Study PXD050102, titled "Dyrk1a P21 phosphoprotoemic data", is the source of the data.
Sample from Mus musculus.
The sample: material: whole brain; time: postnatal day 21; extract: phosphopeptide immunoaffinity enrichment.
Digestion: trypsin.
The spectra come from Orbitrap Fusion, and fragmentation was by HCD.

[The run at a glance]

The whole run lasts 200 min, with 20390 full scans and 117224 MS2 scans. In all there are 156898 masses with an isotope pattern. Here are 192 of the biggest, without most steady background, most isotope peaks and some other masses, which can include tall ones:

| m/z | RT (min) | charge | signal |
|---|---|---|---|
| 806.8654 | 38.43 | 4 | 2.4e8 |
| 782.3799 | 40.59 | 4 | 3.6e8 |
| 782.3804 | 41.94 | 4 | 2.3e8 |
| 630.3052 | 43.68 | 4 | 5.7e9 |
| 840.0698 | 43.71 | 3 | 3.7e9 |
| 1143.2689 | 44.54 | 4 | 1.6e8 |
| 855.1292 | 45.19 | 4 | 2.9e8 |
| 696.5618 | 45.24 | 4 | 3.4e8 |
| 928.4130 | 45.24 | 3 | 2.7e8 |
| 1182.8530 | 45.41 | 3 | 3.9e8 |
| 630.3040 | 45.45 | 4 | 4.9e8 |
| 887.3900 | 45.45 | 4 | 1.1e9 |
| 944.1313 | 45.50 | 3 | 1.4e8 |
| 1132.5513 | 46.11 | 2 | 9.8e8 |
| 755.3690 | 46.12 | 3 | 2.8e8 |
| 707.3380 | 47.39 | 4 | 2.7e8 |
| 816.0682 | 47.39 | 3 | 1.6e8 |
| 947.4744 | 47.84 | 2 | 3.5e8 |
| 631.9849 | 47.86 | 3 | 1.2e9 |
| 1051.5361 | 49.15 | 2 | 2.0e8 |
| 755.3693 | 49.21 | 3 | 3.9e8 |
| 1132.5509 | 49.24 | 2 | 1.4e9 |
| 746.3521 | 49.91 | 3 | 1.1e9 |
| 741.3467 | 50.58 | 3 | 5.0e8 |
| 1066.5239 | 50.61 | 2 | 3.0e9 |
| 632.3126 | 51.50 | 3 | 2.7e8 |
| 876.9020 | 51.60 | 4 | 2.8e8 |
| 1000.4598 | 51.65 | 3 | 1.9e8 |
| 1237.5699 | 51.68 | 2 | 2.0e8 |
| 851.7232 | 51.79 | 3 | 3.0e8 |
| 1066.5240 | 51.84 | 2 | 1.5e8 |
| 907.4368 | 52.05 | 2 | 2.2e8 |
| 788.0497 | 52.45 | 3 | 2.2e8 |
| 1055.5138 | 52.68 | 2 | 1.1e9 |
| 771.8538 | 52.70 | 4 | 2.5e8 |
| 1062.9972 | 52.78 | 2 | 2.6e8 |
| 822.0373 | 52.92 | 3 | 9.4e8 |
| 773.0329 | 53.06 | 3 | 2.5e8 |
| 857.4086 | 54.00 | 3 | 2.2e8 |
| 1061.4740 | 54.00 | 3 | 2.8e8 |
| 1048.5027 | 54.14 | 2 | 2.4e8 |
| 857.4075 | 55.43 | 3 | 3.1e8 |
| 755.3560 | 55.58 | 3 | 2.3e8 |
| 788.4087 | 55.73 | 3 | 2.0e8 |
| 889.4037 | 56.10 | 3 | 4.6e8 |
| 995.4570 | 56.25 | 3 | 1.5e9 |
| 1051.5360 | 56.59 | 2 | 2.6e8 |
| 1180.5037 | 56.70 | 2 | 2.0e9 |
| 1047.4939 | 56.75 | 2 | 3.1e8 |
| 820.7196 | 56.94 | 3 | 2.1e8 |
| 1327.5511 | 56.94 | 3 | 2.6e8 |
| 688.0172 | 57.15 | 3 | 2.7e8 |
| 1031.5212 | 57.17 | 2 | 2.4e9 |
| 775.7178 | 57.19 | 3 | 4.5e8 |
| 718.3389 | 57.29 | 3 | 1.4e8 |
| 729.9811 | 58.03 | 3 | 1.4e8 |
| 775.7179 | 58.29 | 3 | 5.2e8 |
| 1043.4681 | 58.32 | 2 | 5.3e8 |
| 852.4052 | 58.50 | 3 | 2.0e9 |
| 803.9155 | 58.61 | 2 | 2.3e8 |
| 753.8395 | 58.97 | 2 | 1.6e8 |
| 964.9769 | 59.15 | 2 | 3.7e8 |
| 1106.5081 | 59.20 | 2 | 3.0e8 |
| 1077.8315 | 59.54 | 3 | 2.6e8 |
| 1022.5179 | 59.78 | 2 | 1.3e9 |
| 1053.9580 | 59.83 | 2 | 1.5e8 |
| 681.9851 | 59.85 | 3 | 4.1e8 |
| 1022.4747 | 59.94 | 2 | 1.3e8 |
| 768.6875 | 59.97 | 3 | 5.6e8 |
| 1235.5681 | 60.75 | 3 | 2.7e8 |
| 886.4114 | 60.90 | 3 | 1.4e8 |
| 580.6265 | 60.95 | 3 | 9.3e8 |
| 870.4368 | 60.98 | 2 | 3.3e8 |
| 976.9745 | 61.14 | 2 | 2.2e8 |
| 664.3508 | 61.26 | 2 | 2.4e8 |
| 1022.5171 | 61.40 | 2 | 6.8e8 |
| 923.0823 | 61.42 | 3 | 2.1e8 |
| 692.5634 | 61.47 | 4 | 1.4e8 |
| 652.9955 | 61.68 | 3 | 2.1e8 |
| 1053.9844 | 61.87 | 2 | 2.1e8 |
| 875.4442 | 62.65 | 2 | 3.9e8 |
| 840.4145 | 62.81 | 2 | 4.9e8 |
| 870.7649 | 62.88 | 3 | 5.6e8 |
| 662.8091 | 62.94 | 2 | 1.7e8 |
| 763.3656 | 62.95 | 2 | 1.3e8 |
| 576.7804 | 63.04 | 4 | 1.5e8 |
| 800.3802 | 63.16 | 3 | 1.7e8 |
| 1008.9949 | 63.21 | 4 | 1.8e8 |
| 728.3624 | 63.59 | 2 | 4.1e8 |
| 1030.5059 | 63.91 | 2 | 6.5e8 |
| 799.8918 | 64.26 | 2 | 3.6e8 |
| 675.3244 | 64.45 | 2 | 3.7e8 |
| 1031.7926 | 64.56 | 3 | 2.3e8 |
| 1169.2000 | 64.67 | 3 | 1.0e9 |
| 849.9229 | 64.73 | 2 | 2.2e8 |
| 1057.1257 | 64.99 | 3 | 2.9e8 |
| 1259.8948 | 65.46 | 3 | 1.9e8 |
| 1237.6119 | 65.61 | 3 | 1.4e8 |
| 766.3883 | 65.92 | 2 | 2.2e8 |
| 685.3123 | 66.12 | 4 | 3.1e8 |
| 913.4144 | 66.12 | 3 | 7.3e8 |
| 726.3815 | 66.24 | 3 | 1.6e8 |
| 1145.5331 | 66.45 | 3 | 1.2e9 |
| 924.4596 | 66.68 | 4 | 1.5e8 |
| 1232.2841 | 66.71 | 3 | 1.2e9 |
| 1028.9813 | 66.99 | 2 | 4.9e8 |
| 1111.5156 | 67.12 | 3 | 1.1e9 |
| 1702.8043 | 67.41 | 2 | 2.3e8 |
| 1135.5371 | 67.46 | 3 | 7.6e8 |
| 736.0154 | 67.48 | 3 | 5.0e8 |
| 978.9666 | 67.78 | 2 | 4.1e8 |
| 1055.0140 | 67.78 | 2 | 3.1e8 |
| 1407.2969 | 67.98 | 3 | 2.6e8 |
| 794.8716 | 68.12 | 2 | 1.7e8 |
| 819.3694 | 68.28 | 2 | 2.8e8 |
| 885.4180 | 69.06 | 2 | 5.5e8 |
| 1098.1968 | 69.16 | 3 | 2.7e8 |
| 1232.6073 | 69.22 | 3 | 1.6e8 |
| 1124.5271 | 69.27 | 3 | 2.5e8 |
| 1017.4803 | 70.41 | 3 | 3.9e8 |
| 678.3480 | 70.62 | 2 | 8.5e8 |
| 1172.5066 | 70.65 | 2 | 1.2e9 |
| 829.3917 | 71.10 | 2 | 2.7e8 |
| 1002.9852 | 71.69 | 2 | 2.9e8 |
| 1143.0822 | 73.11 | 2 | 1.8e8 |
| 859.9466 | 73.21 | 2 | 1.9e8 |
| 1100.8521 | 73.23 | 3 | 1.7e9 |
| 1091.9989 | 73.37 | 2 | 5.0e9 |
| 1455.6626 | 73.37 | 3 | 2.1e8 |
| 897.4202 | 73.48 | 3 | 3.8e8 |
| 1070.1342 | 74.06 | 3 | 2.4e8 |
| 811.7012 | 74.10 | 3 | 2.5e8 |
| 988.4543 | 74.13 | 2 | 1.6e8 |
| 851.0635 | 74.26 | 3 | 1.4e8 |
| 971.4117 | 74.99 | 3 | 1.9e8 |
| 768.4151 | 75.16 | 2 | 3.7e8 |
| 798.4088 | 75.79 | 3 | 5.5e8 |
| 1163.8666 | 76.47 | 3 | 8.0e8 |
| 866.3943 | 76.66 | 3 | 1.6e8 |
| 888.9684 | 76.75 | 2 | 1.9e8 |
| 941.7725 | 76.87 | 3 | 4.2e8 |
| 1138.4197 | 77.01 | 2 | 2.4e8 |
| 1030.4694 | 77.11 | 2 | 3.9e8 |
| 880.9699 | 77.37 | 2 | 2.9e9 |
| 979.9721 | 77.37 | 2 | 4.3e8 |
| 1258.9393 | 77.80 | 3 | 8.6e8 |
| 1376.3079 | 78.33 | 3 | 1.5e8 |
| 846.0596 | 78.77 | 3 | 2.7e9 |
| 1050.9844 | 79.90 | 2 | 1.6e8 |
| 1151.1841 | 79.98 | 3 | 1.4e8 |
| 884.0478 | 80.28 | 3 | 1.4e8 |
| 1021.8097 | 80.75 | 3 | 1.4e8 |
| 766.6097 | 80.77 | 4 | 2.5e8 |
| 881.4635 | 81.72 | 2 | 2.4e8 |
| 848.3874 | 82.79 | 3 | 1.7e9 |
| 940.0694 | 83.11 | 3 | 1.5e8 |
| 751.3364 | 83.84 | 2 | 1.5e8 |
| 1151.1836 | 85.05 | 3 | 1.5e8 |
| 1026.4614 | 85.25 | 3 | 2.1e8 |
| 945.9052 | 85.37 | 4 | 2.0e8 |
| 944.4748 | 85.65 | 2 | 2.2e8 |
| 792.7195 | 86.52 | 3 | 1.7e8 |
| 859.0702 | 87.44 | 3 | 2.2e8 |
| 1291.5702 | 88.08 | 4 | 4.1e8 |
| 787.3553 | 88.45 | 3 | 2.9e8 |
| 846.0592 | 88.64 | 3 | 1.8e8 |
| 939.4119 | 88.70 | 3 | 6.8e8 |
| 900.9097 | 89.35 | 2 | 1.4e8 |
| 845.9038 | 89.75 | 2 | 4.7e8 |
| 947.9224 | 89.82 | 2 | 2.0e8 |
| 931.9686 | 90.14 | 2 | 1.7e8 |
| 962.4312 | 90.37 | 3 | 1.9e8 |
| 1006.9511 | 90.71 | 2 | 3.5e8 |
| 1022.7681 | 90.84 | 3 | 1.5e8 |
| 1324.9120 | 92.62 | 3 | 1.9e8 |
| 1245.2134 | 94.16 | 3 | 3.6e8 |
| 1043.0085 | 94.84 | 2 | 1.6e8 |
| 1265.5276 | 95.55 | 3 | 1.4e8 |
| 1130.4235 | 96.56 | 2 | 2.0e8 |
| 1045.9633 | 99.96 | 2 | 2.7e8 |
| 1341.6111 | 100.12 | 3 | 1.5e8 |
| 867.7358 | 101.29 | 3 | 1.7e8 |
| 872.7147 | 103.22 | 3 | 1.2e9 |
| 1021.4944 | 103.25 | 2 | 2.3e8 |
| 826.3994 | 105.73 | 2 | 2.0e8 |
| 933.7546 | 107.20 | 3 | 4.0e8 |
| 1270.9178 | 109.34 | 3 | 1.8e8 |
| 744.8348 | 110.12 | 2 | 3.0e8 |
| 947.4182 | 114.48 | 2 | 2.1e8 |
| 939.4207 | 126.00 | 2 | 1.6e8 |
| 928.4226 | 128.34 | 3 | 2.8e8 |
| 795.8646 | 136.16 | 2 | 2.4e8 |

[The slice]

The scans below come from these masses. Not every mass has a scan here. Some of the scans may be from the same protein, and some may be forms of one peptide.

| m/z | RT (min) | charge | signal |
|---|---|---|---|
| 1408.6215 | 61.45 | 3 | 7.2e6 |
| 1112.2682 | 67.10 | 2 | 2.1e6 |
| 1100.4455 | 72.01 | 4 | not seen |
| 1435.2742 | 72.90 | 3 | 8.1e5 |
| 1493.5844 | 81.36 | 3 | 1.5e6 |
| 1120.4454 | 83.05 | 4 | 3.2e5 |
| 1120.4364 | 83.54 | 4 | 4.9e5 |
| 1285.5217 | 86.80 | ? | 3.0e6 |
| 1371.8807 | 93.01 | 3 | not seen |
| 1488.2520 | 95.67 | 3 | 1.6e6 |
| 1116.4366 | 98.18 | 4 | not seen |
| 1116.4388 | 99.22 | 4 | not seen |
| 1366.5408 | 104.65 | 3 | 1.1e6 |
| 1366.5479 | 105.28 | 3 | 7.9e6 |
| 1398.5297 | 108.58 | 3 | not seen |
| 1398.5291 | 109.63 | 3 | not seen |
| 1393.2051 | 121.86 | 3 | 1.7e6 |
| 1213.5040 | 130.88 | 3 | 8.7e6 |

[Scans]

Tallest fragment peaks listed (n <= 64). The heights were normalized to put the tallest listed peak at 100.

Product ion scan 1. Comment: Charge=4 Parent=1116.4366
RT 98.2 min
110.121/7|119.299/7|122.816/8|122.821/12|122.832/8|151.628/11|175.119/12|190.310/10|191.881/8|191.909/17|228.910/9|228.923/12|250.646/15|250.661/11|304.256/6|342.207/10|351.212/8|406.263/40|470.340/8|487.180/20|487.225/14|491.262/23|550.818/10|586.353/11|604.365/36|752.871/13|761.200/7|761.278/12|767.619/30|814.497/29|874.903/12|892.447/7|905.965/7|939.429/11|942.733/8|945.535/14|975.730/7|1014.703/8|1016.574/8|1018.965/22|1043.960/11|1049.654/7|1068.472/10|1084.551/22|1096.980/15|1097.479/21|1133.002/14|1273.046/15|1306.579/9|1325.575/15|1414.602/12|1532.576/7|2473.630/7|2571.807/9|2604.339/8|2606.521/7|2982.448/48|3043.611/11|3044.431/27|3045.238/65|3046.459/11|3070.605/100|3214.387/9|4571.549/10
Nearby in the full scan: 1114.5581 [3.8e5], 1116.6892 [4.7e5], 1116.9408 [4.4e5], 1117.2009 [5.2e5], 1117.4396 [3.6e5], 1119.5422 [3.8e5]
Hits:
* (tmtpro)-TPTPLMANDS(ph)T(ph)ET(ph)S(ph)EAGEEEEDHEGDSENK(tmtpro)ER	80%
* other	20%
Assignments: 175.119 [y1] | 752.871 [y10 2+] | 874.903 [y12 2+] | 939.429 [y13 2+] | 1068.472 [y15 2+] | 1096.980 [y16 2+] | 406.263 [b1] | 604.365 [b3] | 814.497 [b5] | 945.535 [b6] | 1016.574 [b7] | 586.353 [b3-H2O] | 1097.479 [y16 2+ M+1]

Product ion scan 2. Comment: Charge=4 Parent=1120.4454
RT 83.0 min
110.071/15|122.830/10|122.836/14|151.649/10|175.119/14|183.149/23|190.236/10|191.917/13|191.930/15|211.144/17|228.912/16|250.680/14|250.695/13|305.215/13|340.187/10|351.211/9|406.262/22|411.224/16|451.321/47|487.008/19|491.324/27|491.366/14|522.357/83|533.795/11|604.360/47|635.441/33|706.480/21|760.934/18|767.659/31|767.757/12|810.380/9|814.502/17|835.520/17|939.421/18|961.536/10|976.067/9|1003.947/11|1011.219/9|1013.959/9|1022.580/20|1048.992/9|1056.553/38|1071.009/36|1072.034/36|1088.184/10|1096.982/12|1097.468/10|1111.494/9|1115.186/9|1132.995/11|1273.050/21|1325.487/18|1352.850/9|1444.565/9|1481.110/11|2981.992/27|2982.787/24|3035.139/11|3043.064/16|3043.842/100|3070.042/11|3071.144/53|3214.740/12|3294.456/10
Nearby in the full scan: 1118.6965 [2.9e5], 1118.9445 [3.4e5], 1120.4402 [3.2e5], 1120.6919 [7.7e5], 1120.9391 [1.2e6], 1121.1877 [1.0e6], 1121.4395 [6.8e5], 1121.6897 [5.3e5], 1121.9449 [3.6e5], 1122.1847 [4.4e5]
Hits:
* (tmtpro)-TPTPLM(ox)ANDS(ph)T(ph)ET(ph)S(ph)EAGEEEEDHEGDSENK(tmtpro)ER	80%
* other	20%
Assignments: 175.119 [y1] | 533.795 [y6 2+] | 810.380 [y11 2+] | 939.421 [y13 2+] | 1003.947 [y14 2+] | 1096.982 [y16 2+] | 406.262 [b1] | 604.360 [b3] | 814.502 [b5] | 961.536 [b6] | 110.071 [imm. H] | 305.215 [intact tag]

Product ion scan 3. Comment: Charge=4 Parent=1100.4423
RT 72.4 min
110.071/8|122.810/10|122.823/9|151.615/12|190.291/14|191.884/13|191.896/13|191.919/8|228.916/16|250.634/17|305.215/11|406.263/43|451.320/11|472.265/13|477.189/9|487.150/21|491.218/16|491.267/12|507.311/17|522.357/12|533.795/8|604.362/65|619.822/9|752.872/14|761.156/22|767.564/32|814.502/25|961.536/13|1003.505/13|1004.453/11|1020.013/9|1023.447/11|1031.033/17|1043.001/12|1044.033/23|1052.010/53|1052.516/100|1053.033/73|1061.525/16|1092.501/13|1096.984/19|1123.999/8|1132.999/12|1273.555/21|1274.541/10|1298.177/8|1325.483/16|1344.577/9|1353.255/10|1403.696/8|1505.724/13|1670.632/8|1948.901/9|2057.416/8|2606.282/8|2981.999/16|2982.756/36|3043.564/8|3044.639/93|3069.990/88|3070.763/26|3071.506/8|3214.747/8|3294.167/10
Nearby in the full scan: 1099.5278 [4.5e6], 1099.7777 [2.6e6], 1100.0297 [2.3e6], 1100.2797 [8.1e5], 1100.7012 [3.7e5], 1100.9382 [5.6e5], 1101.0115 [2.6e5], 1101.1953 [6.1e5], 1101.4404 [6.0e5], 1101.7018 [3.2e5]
Hits:
* (tmtpro)-TPTPLM(ox)ANDS(ph)T(ph)ETS(ph)EAGEEEEDHEGDSENK(tmtpro)ER	30%
* (tmtpro)-TPTPLM(ox)ANDS(ph)TET(ph)S(ph)EAGEEEEDHEGDSENK(tmtpro)ER	30%
* (tmtpro)-TPTPLM(ox)ANDS(ph)T(ph)ET(ph)SEAGEEEEDHEGDSENK(tmtpro)ER	15%
* (tmtpro)-TPTPLM(ox)ANDST(ph)ET(ph)S(ph)EAGEEEEDHEGDSENK(tmtpro)ER	10%
* other	15%
Too few site-determining ions to place the modification firmly.
Assignments (top candidate): 533.795 [y6 2+] | 619.822 [y8 2+] | 752.872 [y10 2+] | 1096.984 [y16 2+] | 406.263 [b1] | 604.362 [b3] | 814.502 [b5] | 961.536 [b6] | 1670.632 [y26-H3PO4 2+] | 110.071 [imm. H] | 305.215 [intact tag]

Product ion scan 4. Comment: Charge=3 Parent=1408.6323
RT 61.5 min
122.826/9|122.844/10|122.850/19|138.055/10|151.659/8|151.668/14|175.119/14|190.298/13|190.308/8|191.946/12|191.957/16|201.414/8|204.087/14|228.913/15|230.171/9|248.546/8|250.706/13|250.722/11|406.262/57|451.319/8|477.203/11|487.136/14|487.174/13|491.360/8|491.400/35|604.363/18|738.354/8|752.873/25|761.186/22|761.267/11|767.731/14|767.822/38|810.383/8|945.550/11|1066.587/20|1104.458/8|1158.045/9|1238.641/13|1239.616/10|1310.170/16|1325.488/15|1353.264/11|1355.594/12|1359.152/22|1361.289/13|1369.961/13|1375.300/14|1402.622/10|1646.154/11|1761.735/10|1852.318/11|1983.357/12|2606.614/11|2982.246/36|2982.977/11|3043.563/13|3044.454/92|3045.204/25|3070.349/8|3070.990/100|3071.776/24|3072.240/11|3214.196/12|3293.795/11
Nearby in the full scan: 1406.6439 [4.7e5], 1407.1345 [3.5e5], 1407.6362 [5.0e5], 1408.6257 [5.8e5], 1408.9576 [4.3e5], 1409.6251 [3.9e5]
Hits:
* (tmtpro)-TPTPLMANDS(ph)TETSEAGEEEEDHEGDSENK(tmtpro)ER selected as M+1	55%
* (tmtpro)-TPTPLMANDST(ph)ETSEAGEEEEDHEGDSENK(tmtpro)ER selected as M+1	20%
* other	25%
Too few site-determining ions to place the modification firmly.
Assignments (top candidate): 175.119 [y1] | 1066.587 [y6] | 1238.641 [y8] | 752.873 [y10 2+] | 810.383 [y11 2+] | 1355.594 [y21 2+] | 1761.735 [y28 2+] | 406.262 [b1] | 604.363 [b3] | 945.550 [b6] | 1402.622 [prec-NH3 3+]

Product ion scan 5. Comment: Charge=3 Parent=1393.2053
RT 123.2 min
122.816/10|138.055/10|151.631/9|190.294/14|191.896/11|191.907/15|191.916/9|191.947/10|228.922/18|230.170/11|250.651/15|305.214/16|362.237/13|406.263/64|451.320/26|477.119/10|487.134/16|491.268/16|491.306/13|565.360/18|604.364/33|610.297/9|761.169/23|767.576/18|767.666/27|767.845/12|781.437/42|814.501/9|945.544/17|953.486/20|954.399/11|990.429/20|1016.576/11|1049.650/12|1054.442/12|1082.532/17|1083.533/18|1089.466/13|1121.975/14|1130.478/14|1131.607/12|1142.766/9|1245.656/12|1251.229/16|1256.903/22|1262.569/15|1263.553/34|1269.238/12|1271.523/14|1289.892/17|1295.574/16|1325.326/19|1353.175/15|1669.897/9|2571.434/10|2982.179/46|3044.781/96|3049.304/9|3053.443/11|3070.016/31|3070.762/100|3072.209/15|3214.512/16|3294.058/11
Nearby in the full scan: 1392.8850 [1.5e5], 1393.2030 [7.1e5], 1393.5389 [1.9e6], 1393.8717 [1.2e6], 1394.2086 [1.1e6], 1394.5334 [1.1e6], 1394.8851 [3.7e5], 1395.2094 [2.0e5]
Hits:
* (tmtpro)-TPTPLMANDS(ph)T(ph)ET(ph)S(ph)EAGEEEEDHEGDSENK(tmtpro)	85%
* other	15%
Assignments: 451.320 [y1] | 565.360 [y2] | 781.437 [y4] | 953.486 [y6] | 1082.532 [y7] | 610.297 [y8 2+] | 954.399 [y14 2+] | 1054.442 [y16 2+] | 406.263 [b1] | 604.364 [b3] | 814.501 [b5] | 945.544 [b6] | 1016.576 [b7] | 1245.656 [b9] | 305.214 [intact tag] | 1083.533 [y7 M+1]

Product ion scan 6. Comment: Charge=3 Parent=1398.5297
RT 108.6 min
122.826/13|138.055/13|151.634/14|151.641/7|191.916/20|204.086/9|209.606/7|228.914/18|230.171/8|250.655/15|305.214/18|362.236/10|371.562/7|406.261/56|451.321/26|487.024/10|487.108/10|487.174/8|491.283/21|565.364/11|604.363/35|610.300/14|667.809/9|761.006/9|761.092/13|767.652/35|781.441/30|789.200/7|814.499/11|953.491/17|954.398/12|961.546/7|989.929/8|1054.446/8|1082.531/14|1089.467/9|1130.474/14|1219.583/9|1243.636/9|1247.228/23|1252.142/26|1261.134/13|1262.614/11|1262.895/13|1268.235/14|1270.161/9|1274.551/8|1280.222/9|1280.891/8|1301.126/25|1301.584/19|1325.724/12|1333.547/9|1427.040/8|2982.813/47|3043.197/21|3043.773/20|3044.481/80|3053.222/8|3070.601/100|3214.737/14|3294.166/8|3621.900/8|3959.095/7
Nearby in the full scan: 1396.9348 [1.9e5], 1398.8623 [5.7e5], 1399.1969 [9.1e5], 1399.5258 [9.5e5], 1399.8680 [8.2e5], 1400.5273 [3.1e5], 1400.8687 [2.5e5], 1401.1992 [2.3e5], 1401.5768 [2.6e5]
Compared with scan 5, this peptide measures about 15.97 Da heavier. Shared peaks include scan 5's y1, y2, y4, y6, y7, y8 2+, y14 2+ and y16 2+.
Hits:
* (tmtpro)-TPTPLM(ox)ANDS(ph)T(ph)ET(ph)S(ph)EAGEEEEDHEGDSENK(tmtpro)	55%
* other	45%
Assignments: 451.321 [y1] | 565.364 [y2] | 781.441 [y4] | 953.491 [y6] | 1082.531 [y7] | 1219.583 [y8] | 610.300 [y8 2+] | 667.809 [y9 2+] | 954.398 [y14 2+] | 989.929 [y15 2+] | 1054.446 [y16 2+] | 406.261 [b1] | 604.363 [b3] | 814.499 [b5] | 961.546 [b6] | 1243.636 [b9-H2O] | 305.214 [intact tag]

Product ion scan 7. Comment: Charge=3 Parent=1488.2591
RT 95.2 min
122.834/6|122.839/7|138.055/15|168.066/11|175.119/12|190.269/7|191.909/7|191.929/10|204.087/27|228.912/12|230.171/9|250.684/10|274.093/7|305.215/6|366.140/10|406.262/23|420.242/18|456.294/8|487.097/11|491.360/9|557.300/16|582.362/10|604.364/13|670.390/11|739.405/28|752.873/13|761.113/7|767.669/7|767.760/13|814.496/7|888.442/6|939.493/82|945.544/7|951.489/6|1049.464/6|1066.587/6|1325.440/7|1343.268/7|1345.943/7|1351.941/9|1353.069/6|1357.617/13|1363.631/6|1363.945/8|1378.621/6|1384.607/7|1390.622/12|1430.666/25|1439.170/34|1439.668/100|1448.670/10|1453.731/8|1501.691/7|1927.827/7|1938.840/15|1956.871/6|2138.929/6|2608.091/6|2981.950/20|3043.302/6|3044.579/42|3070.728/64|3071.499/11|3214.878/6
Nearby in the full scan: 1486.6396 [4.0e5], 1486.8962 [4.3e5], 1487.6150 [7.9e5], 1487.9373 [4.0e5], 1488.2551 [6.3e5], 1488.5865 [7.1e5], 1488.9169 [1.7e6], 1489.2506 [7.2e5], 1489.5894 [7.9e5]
Hits:
* (tmtpro)-TPTPLMANDS(ph)T(ph)ET(ph)S(ph)EAGEEEEDHEGDSENK(tmtpro)ER	45%
* other	55%
Assignments: 175.119 [y1] | 1066.587 [y6] | 752.873 [y10 2+] | 406.262 [b1] | 604.364 [b3] | 814.496 [b5] | 945.544 [b6] | 305.215 [intact tag]

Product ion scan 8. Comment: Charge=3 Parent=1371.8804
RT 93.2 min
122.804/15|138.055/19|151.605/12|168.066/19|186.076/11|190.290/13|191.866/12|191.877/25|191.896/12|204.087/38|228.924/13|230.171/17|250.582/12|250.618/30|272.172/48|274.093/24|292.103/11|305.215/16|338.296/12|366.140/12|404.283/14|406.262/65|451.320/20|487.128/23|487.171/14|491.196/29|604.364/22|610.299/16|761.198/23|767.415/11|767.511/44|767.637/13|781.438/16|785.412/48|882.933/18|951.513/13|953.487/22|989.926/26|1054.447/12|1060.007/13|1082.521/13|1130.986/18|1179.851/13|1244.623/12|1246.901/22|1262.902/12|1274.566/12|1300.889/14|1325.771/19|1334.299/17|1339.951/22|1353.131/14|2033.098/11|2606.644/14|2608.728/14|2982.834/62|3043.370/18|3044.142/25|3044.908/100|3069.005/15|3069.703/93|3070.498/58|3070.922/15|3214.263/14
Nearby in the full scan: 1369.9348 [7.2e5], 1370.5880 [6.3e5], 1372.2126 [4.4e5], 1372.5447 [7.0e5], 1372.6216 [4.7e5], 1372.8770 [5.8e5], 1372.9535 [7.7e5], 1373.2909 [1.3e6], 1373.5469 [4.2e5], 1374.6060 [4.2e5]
Hits:
* (tmtpro)-TPTPLM(ox)ANDS(ph)T(ph)ETS(ph)EAGEEEEDHEGDSENK(tmtpro)	30%
* (tmtpro)-TPTPLM(ox)ANDS(ph)TET(ph)S(ph)EAGEEEEDHEGDSENK(tmtpro)	20%
* (tmtpro)-TPTPLM(ox)ANDS(ph)T(ph)ET(ph)SEAGEEEEDHEGDSENK(tmtpro)	15%
* (tmtpro)-TPTPLM(ox)ANDST(ph)ET(ph)S(ph)EAGEEEEDHEGDSENK(tmtpro)	10%
* other	25%
Too few site-determining ions to place the modification firmly.
Assignments (top candidate): 451.320 [y1] | 781.438 [y4] | 953.487 [y6] | 1082.521 [y7] | 610.299 [y8 2+] | 989.926 [y15 2+] | 1054.447 [y16 2+] | 406.262 [b1] | 604.364 [b3] | 1244.623 [b9-NH3] | 305.215 [intact tag]

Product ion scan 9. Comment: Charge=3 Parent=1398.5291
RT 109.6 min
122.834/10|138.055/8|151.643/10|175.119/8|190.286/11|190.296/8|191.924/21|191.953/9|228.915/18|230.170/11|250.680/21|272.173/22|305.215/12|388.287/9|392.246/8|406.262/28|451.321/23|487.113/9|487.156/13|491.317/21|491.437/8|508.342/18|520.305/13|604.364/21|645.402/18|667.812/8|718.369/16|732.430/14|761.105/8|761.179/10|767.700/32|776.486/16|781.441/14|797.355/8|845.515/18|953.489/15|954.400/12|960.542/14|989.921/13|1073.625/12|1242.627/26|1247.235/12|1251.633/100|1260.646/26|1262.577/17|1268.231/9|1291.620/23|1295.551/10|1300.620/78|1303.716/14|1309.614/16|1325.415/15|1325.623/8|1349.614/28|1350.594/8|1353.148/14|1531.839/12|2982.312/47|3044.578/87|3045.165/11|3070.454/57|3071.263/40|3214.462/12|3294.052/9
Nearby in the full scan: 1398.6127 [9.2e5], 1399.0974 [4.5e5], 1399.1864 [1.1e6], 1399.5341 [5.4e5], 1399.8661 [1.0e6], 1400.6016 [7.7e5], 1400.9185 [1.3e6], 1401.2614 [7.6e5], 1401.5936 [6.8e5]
Hits:
* (tmtpro)-TPTPLM(ox)ANDS(ph)T(ph)ET(ph)S(ph)EAGEEEEDHEGDSENK(tmtpro)	35%
* (tmtpro)-TPT(ph)PLM(ox)ANDS(ph)T(ph)ETS(ph)EAGEEEEDHEGDSENK(tmtpro)	10%
* (tmtpro)-TPT(ph)PLM(ox)ANDS(ph)TET(ph)S(ph)EAGEEEEDHEGDSENK(tmtpro)	10%
* (tmtpro)-TPT(ph)PLM(ox)ANDS(ph)T(ph)ET(ph)SEAGEEEEDHEGDSENK(tmtpro)	5%
* other	40%
Too few site-determining ions to place the modification firmly.
Assignments (top candidate): 451.321 [y1] | 781.441 [y4] | 953.489 [y6] | 667.812 [y9 2+] | 954.400 [y14 2+] | 989.921 [y15 2+] | 406.262 [b1] | 604.364 [b3] | 305.215 [intact tag]

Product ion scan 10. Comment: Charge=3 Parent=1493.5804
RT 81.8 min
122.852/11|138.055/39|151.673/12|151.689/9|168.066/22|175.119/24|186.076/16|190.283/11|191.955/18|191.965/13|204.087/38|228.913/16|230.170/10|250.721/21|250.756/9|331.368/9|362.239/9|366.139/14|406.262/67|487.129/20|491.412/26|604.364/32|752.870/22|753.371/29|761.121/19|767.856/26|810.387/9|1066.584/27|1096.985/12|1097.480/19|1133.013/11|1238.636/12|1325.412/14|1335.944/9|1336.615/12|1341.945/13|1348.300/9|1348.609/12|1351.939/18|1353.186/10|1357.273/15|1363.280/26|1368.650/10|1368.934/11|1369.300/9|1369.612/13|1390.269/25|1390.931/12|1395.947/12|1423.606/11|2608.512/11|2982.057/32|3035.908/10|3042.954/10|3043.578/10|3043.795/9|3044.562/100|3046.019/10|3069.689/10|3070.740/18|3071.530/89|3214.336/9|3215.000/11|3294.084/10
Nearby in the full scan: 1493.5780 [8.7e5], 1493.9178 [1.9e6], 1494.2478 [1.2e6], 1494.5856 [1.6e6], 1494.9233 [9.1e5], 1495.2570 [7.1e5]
Hits:
* (tmtpro)-TPTPLM(ox)ANDS(ph)T(ph)ET(ph)S(ph)EAGEEEEDHEGDSENK(tmtpro)ER	40%
* (tmtpro)-TPT(ph)PLM(ox)ANDS(ph)T(ph)ETS(ph)EAGEEEEDHEGDSENK(tmtpro)ER	5%
* (tmtpro)-TPT(ph)PLM(ox)ANDS(ph)TET(ph)S(ph)EAGEEEEDHEGDSENK(tmtpro)ER	5%
* other	50%
Too few site-determining ions to place the modification firmly.
Assignments (top candidate): 175.119 [y1] | 1066.584 [y6] | 1238.636 [y8] | 752.870 [y10 2+] | 810.387 [y11 2+] | 1096.985 [y16 2+] | 406.262 [b1] | 604.364 [b3] | 753.371 [y10 2+ M+1] | 1097.480 [y16 2+ M+1]

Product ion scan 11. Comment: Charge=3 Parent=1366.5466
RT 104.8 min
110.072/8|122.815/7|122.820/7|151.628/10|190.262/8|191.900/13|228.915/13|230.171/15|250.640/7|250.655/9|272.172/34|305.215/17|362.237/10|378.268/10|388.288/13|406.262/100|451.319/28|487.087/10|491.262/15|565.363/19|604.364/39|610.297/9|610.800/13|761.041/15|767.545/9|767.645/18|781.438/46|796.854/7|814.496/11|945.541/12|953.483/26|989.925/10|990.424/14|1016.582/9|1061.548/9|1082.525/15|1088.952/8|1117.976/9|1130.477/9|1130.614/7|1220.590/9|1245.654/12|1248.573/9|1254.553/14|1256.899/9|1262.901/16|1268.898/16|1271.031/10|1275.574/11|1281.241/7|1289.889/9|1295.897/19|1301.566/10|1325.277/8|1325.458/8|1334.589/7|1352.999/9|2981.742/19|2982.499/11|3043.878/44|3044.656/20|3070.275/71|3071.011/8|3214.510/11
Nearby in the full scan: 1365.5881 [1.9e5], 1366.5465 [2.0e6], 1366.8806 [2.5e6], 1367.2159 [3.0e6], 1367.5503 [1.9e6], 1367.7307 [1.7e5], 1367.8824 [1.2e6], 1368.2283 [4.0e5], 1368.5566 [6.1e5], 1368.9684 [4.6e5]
Hits:
* (tmtpro)-TPTPLMANDS(ph)TET(ph)S(ph)EAGEEEEDHEGDSENK(tmtpro)	40%
* (tmtpro)-TPTPLMANDS(ph)T(ph)ETS(ph)EAGEEEEDHEGDSENK(tmtpro)	30%
* (tmtpro)-TPTPLMANDST(ph)ET(ph)S(ph)EAGEEEEDHEGDSENK(tmtpro)	25%
Too few site-determining ions to place the modification firmly.
Assignments (top candidate): 451.319 [y1] | 565.363 [y2] | 781.438 [y4] | 953.483 [y6] | 1082.525 [y7] | 610.297 [y8 2+] | 796.854 [y11 2+] | 989.925 [y15 2+] | 406.262 [b1] | 604.364 [b3] | 814.496 [b5] | 945.541 [b6] | 1016.582 [b7] | 1130.614 [b8] | 1245.654 [b9] | 1088.952 [y17-H3PO4 2+] | 378.268 [a1] | 110.072 [imm. H] | 305.215 [intact tag] | 610.800 [y8 2+ M+1] | 990.424 [y15 2+ M+1]

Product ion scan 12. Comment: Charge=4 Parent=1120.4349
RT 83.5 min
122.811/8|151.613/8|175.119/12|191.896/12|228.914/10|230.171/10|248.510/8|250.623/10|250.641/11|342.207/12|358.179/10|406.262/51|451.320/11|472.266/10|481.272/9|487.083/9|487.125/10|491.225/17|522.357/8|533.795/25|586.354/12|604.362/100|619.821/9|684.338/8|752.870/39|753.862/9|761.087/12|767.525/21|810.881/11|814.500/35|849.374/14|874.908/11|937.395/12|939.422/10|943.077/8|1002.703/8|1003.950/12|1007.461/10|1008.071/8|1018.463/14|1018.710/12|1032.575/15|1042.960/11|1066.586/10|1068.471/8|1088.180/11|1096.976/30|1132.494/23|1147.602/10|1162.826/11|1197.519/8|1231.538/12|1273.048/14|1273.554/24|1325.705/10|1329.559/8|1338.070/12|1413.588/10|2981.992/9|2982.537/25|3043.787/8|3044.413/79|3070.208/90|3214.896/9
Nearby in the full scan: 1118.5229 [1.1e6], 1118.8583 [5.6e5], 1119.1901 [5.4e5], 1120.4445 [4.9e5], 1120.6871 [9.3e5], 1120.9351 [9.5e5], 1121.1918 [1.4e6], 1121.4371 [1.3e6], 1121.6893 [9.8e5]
Against scan 5, this peptide measures about 301.12 Da heavier. Recurring here: that scan's b1, b3 and b5.
Hits:
* (tmtpro)-TPTPLM(ox)ANDS(ph)T(ph)ET(ph)S(ph)EAGEEEEDHEGDSENK(tmtpro)ER	95%
Assignments: 175.119 [y1] | 1066.586 [y6] | 533.795 [y6 2+] | 619.821 [y8 2+] | 684.338 [y9 2+] | 752.870 [y10 2+] | 874.908 [y12 2+] | 939.422 [y13 2+] | 1003.950 [y14 2+] | 1068.471 [y15 2+] | 1096.976 [y16 2+] | 1132.494 [y17 2+] | 406.262 [b1] | 604.362 [b3] | 814.500 [b5] | 1032.575 [b7] | 481.272 [y5-H2O 2+] | 1231.538 [y19-H3PO4 2+] | 586.354 [b3-H2O] | 358.179 [internal-PLM(ox)]

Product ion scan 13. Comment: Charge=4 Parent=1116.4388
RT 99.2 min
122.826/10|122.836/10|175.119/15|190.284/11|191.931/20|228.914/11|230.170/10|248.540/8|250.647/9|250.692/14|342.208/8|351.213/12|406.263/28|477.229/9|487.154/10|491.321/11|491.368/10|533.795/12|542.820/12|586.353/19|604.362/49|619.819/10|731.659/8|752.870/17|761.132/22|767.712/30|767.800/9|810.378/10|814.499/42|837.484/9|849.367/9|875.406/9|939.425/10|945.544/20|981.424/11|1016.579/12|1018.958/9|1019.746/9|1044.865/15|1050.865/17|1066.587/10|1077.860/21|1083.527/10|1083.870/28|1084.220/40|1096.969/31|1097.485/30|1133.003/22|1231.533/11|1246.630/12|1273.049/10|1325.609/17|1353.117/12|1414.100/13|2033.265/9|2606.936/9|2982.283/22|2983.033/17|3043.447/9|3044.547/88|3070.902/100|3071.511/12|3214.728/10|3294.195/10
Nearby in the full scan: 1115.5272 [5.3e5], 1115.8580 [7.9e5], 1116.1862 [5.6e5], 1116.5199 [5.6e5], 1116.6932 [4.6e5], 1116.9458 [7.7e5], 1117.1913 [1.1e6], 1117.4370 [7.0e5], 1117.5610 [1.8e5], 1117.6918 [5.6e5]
Compared with scan 12, this peptide measures about 15.98 Da lighter. Recurring here: scan 12's b5, y1, y6, y6 2+, y8 2+, y10 2+, y13 2+ and y16 2+. Shifted by that mass: that scan's b7 to 1016.579.
Hits:
* (tmtpro)-TPTPLMANDS(ph)T(ph)ET(ph)S(ph)EAGEEEEDHEGDSENK(tmtpro)ER	80%
* other	20%
Assignments: 175.119 [y1] | 1066.587 [y6] | 533.795 [y6 2+] | 619.819 [y8 2+] | 752.870 [y10 2+] | 810.378 [y11 2+] | 939.425 [y13 2+] | 1096.969 [y16 2+] | 731.659 [y16 3+] | 406.263 [b1] | 604.362 [b3] | 814.499 [b5] | 945.544 [b6] | 1016.579 [b7] | 1231.533 [y19-H3PO4 2+] | 586.353 [b3-H2O]

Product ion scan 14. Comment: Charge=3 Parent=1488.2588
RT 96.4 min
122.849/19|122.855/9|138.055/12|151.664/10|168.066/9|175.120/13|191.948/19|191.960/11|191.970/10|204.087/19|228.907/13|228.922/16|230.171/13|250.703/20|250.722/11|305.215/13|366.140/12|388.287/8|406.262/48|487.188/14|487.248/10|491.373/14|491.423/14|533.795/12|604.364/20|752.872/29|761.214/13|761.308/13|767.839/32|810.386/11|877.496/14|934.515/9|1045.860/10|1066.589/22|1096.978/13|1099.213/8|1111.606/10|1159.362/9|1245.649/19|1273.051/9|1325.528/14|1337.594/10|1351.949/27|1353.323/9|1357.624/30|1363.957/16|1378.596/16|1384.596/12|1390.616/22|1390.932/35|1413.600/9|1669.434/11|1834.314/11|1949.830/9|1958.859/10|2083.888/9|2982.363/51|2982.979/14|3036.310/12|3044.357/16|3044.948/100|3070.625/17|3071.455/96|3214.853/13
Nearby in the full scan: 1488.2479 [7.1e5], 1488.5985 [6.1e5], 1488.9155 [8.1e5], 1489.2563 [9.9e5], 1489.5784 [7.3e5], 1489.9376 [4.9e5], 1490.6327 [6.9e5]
Compared with scan 12, this peptide measures about 15.96 Da lighter. Shared peaks include that scan's b1, b3, y1, y6, y6 2+, y10 2+ and y16 2+.
Hits:
* (tmtpro)-TPTPLMANDS(ph)T(ph)ET(ph)S(ph)EAGEEEEDHEGDSENK(tmtpro)ER	80%
* other	20%
Assignments: 175.120 [y1] | 1066.589 [y6] | 533.795 [y6 2+] | 752.872 [y10 2+] | 810.386 [y11 2+] | 1096.978 [y16 2+] | 406.262 [b1] | 604.364 [b3] | 1245.649 [b9] | 305.215 [intact tag]

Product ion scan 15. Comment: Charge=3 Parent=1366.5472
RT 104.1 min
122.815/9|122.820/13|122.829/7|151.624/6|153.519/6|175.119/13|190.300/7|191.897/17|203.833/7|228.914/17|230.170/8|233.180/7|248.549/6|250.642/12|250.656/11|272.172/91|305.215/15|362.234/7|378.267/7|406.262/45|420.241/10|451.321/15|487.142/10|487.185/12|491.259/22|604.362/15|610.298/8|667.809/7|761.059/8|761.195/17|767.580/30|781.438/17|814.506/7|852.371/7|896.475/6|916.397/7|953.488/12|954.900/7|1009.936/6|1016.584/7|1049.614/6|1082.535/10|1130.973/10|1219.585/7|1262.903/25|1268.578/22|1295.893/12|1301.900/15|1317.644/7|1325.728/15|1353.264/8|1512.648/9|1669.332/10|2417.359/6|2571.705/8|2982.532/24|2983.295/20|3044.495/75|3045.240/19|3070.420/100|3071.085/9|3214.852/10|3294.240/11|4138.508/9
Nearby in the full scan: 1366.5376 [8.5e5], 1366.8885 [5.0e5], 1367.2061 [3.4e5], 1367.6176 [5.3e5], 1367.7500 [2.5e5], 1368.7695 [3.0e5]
Hits:
* (tmtpro)-TPTPLMANDS(ph)T(ph)ETS(ph)EAGEEEEDHEGDSENK(tmtpro)	30%
* (tmtpro)-TPTPLMANDS(ph)TET(ph)S(ph)EAGEEEEDHEGDSENK(tmtpro)	30%
* (tmtpro)-TPTPLMANDS(ph)T(ph)ET(ph)SEAGEEEEDHEGDSENK(tmtpro)	15%
* (tmtpro)-TPTPLMANDST(ph)ET(ph)S(ph)EAGEEEEDHEGDSENK(tmtpro)	10%
* other	15%
Too few site-determining ions to place the modification firmly.
Assignments (top candidate): 451.321 [y1] | 781.438 [y4] | 896.475 [y5] | 953.488 [y6] | 1082.535 [y7] | 1219.585 [y8] | 610.298 [y8 2+] | 667.809 [y9 2+] | 406.262 [b1] | 604.362 [b3] | 814.506 [b5] | 1016.584 [b7] | 852.371 [y12-H2O 2+] | 378.267 [a1] | 305.215 [intact tag]

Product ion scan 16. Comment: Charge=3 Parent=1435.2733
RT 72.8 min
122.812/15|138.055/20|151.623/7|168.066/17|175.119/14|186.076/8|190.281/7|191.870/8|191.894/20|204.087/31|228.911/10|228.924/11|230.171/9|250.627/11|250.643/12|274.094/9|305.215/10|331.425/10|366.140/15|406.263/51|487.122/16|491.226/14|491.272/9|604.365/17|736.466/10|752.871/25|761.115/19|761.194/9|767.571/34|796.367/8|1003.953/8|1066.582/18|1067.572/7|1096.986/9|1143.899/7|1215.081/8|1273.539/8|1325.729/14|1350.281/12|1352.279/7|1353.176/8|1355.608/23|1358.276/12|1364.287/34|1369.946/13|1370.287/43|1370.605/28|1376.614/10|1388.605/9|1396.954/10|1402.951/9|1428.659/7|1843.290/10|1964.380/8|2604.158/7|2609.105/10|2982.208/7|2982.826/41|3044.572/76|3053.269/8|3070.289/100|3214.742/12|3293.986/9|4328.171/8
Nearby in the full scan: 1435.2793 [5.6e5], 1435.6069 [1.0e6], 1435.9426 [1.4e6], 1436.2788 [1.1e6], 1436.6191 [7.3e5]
Hits:
* (tmtpro)-TPTPLMANDS(ph)TETS(ph)EAGEEEEDHEGDSENK(tmtpro)ER selected as M+1	30%
* (tmtpro)-TPTPLMANDS(ph)T(ph)ETSEAGEEEEDHEGDSENK(tmtpro)ER selected as M+1	20%
* (tmtpro)-TPTPLMANDS(ph)TET(ph)SEAGEEEEDHEGDSENK(tmtpro)ER selected as M+1	15%
* (tmtpro)-TPTPLMANDST(ph)ETS(ph)EAGEEEEDHEGDSENK(tmtpro)ER selected as M+1	5%
* other	30%
Too few site-determining ions to place the modification firmly.
Assignments (top candidate): 175.119 [y1] | 736.466 [y3] | 1066.582 [y6] | 752.871 [y10 2+] | 1003.953 [y14 2+] | 1096.986 [y16 2+] | 406.263 [b1] | 604.365 [b3] | 305.215 [intact tag]

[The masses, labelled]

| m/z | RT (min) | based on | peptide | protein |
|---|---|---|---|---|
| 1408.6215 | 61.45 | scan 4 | (tmtpro)-TPTPLMANDS(ph)TETSEAGEEEEDHEGDSENK(tmtpro)ER selected as M+1 (uncertain) | Vat1l, if the peptide is right |
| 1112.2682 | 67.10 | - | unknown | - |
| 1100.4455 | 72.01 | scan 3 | (tmtpro)-TPTPLM(ox)ANDS(ph)T(ph)ETS(ph)EAGEEEEDHEGDSENK(tmtpro)ER (site uncertain) | Vat1l |
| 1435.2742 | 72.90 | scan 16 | (tmtpro)-TPTPLMANDS(ph)TETS(ph)EAGEEEEDHEGDSENK(tmtpro)ER selected as M+1 (only a guess) | Vat1l, if the peptide is right |
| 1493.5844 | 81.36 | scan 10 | (tmtpro)-TPTPLM(ox)ANDS(ph)T(ph)ET(ph)S(ph)EAGEEEEDHEGDSENK(tmtpro)ER (only a guess) | Vat1l, if the peptide is right |
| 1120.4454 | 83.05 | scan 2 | (tmtpro)-TPTPLM(ox)ANDS(ph)T(ph)ET(ph)S(ph)EAGEEEEDHEGDSENK(tmtpro)ER (uncertain) | Vat1l, if the peptide is right |
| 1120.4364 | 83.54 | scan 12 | (tmtpro)-TPTPLM(ox)ANDS(ph)T(ph)ET(ph)S(ph)EAGEEEEDHEGDSENK(tmtpro)ER | Vat1l |
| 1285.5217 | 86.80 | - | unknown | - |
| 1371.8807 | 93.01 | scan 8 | (tmtpro)-TPTPLM(ox)ANDS(ph)T(ph)ETS(ph)EAGEEEEDHEGDSENK(tmtpro) (only a guess) | Vat1l, if the peptide is right |
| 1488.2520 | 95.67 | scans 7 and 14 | (tmtpro)-TPTPLMANDS(ph)T(ph)ET(ph)S(ph)EAGEEEEDHEGDSENK(tmtpro)ER (uncertain) | Vat1l, if the peptide is right |
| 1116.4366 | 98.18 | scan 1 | (tmtpro)-TPTPLMANDS(ph)T(ph)ET(ph)S(ph)EAGEEEEDHEGDSENK(tmtpro)ER (uncertain) | Vat1l, if the peptide is right |
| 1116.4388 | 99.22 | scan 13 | (tmtpro)-TPTPLMANDS(ph)T(ph)ET(ph)S(ph)EAGEEEEDHEGDSENK(tmtpro)ER (uncertain) | Vat1l, if the peptide is right |
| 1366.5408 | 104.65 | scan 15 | (tmtpro)-TPTPLMANDS(ph)T(ph)ETS(ph)EAGEEEEDHEGDSENK(tmtpro) (site uncertain) | Vat1l |
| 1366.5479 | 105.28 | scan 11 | (tmtpro)-TPTPLMANDS(ph)TET(ph)S(ph)EAGEEEEDHEGDSENK(tmtpro) (site uncertain) | Vat1l |
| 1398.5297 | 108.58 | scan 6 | (tmtpro)-TPTPLM(ox)ANDS(ph)T(ph)ET(ph)S(ph)EAGEEEEDHEGDSENK(tmtpro) (uncertain) | Vat1l, if the peptide is right |
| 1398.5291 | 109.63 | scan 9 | (tmtpro)-TPTPLM(ox)ANDS(ph)T(ph)ET(ph)S(ph)EAGEEEEDHEGDSENK(tmtpro) (only a guess) | Vat1l, if the peptide is right |
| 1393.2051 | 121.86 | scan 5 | (tmtpro)-TPTPLMANDS(ph)T(ph)ET(ph)S(ph)EAGEEEEDHEGDSENK(tmtpro) | Vat1l |
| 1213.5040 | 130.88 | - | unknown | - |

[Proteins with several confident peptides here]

- Scans 3, 5, 11, 12 and 15: 2 peptides of Synaptic vesicle membrane protein VAT-1 homolog-like (Vat1l, Q80TB8). These scans cover residues 381-412 of its 417 residues. Scans 1, 2, 4, 6, 7, 8, 9, 10, 13, 14 and 16 may belong here too.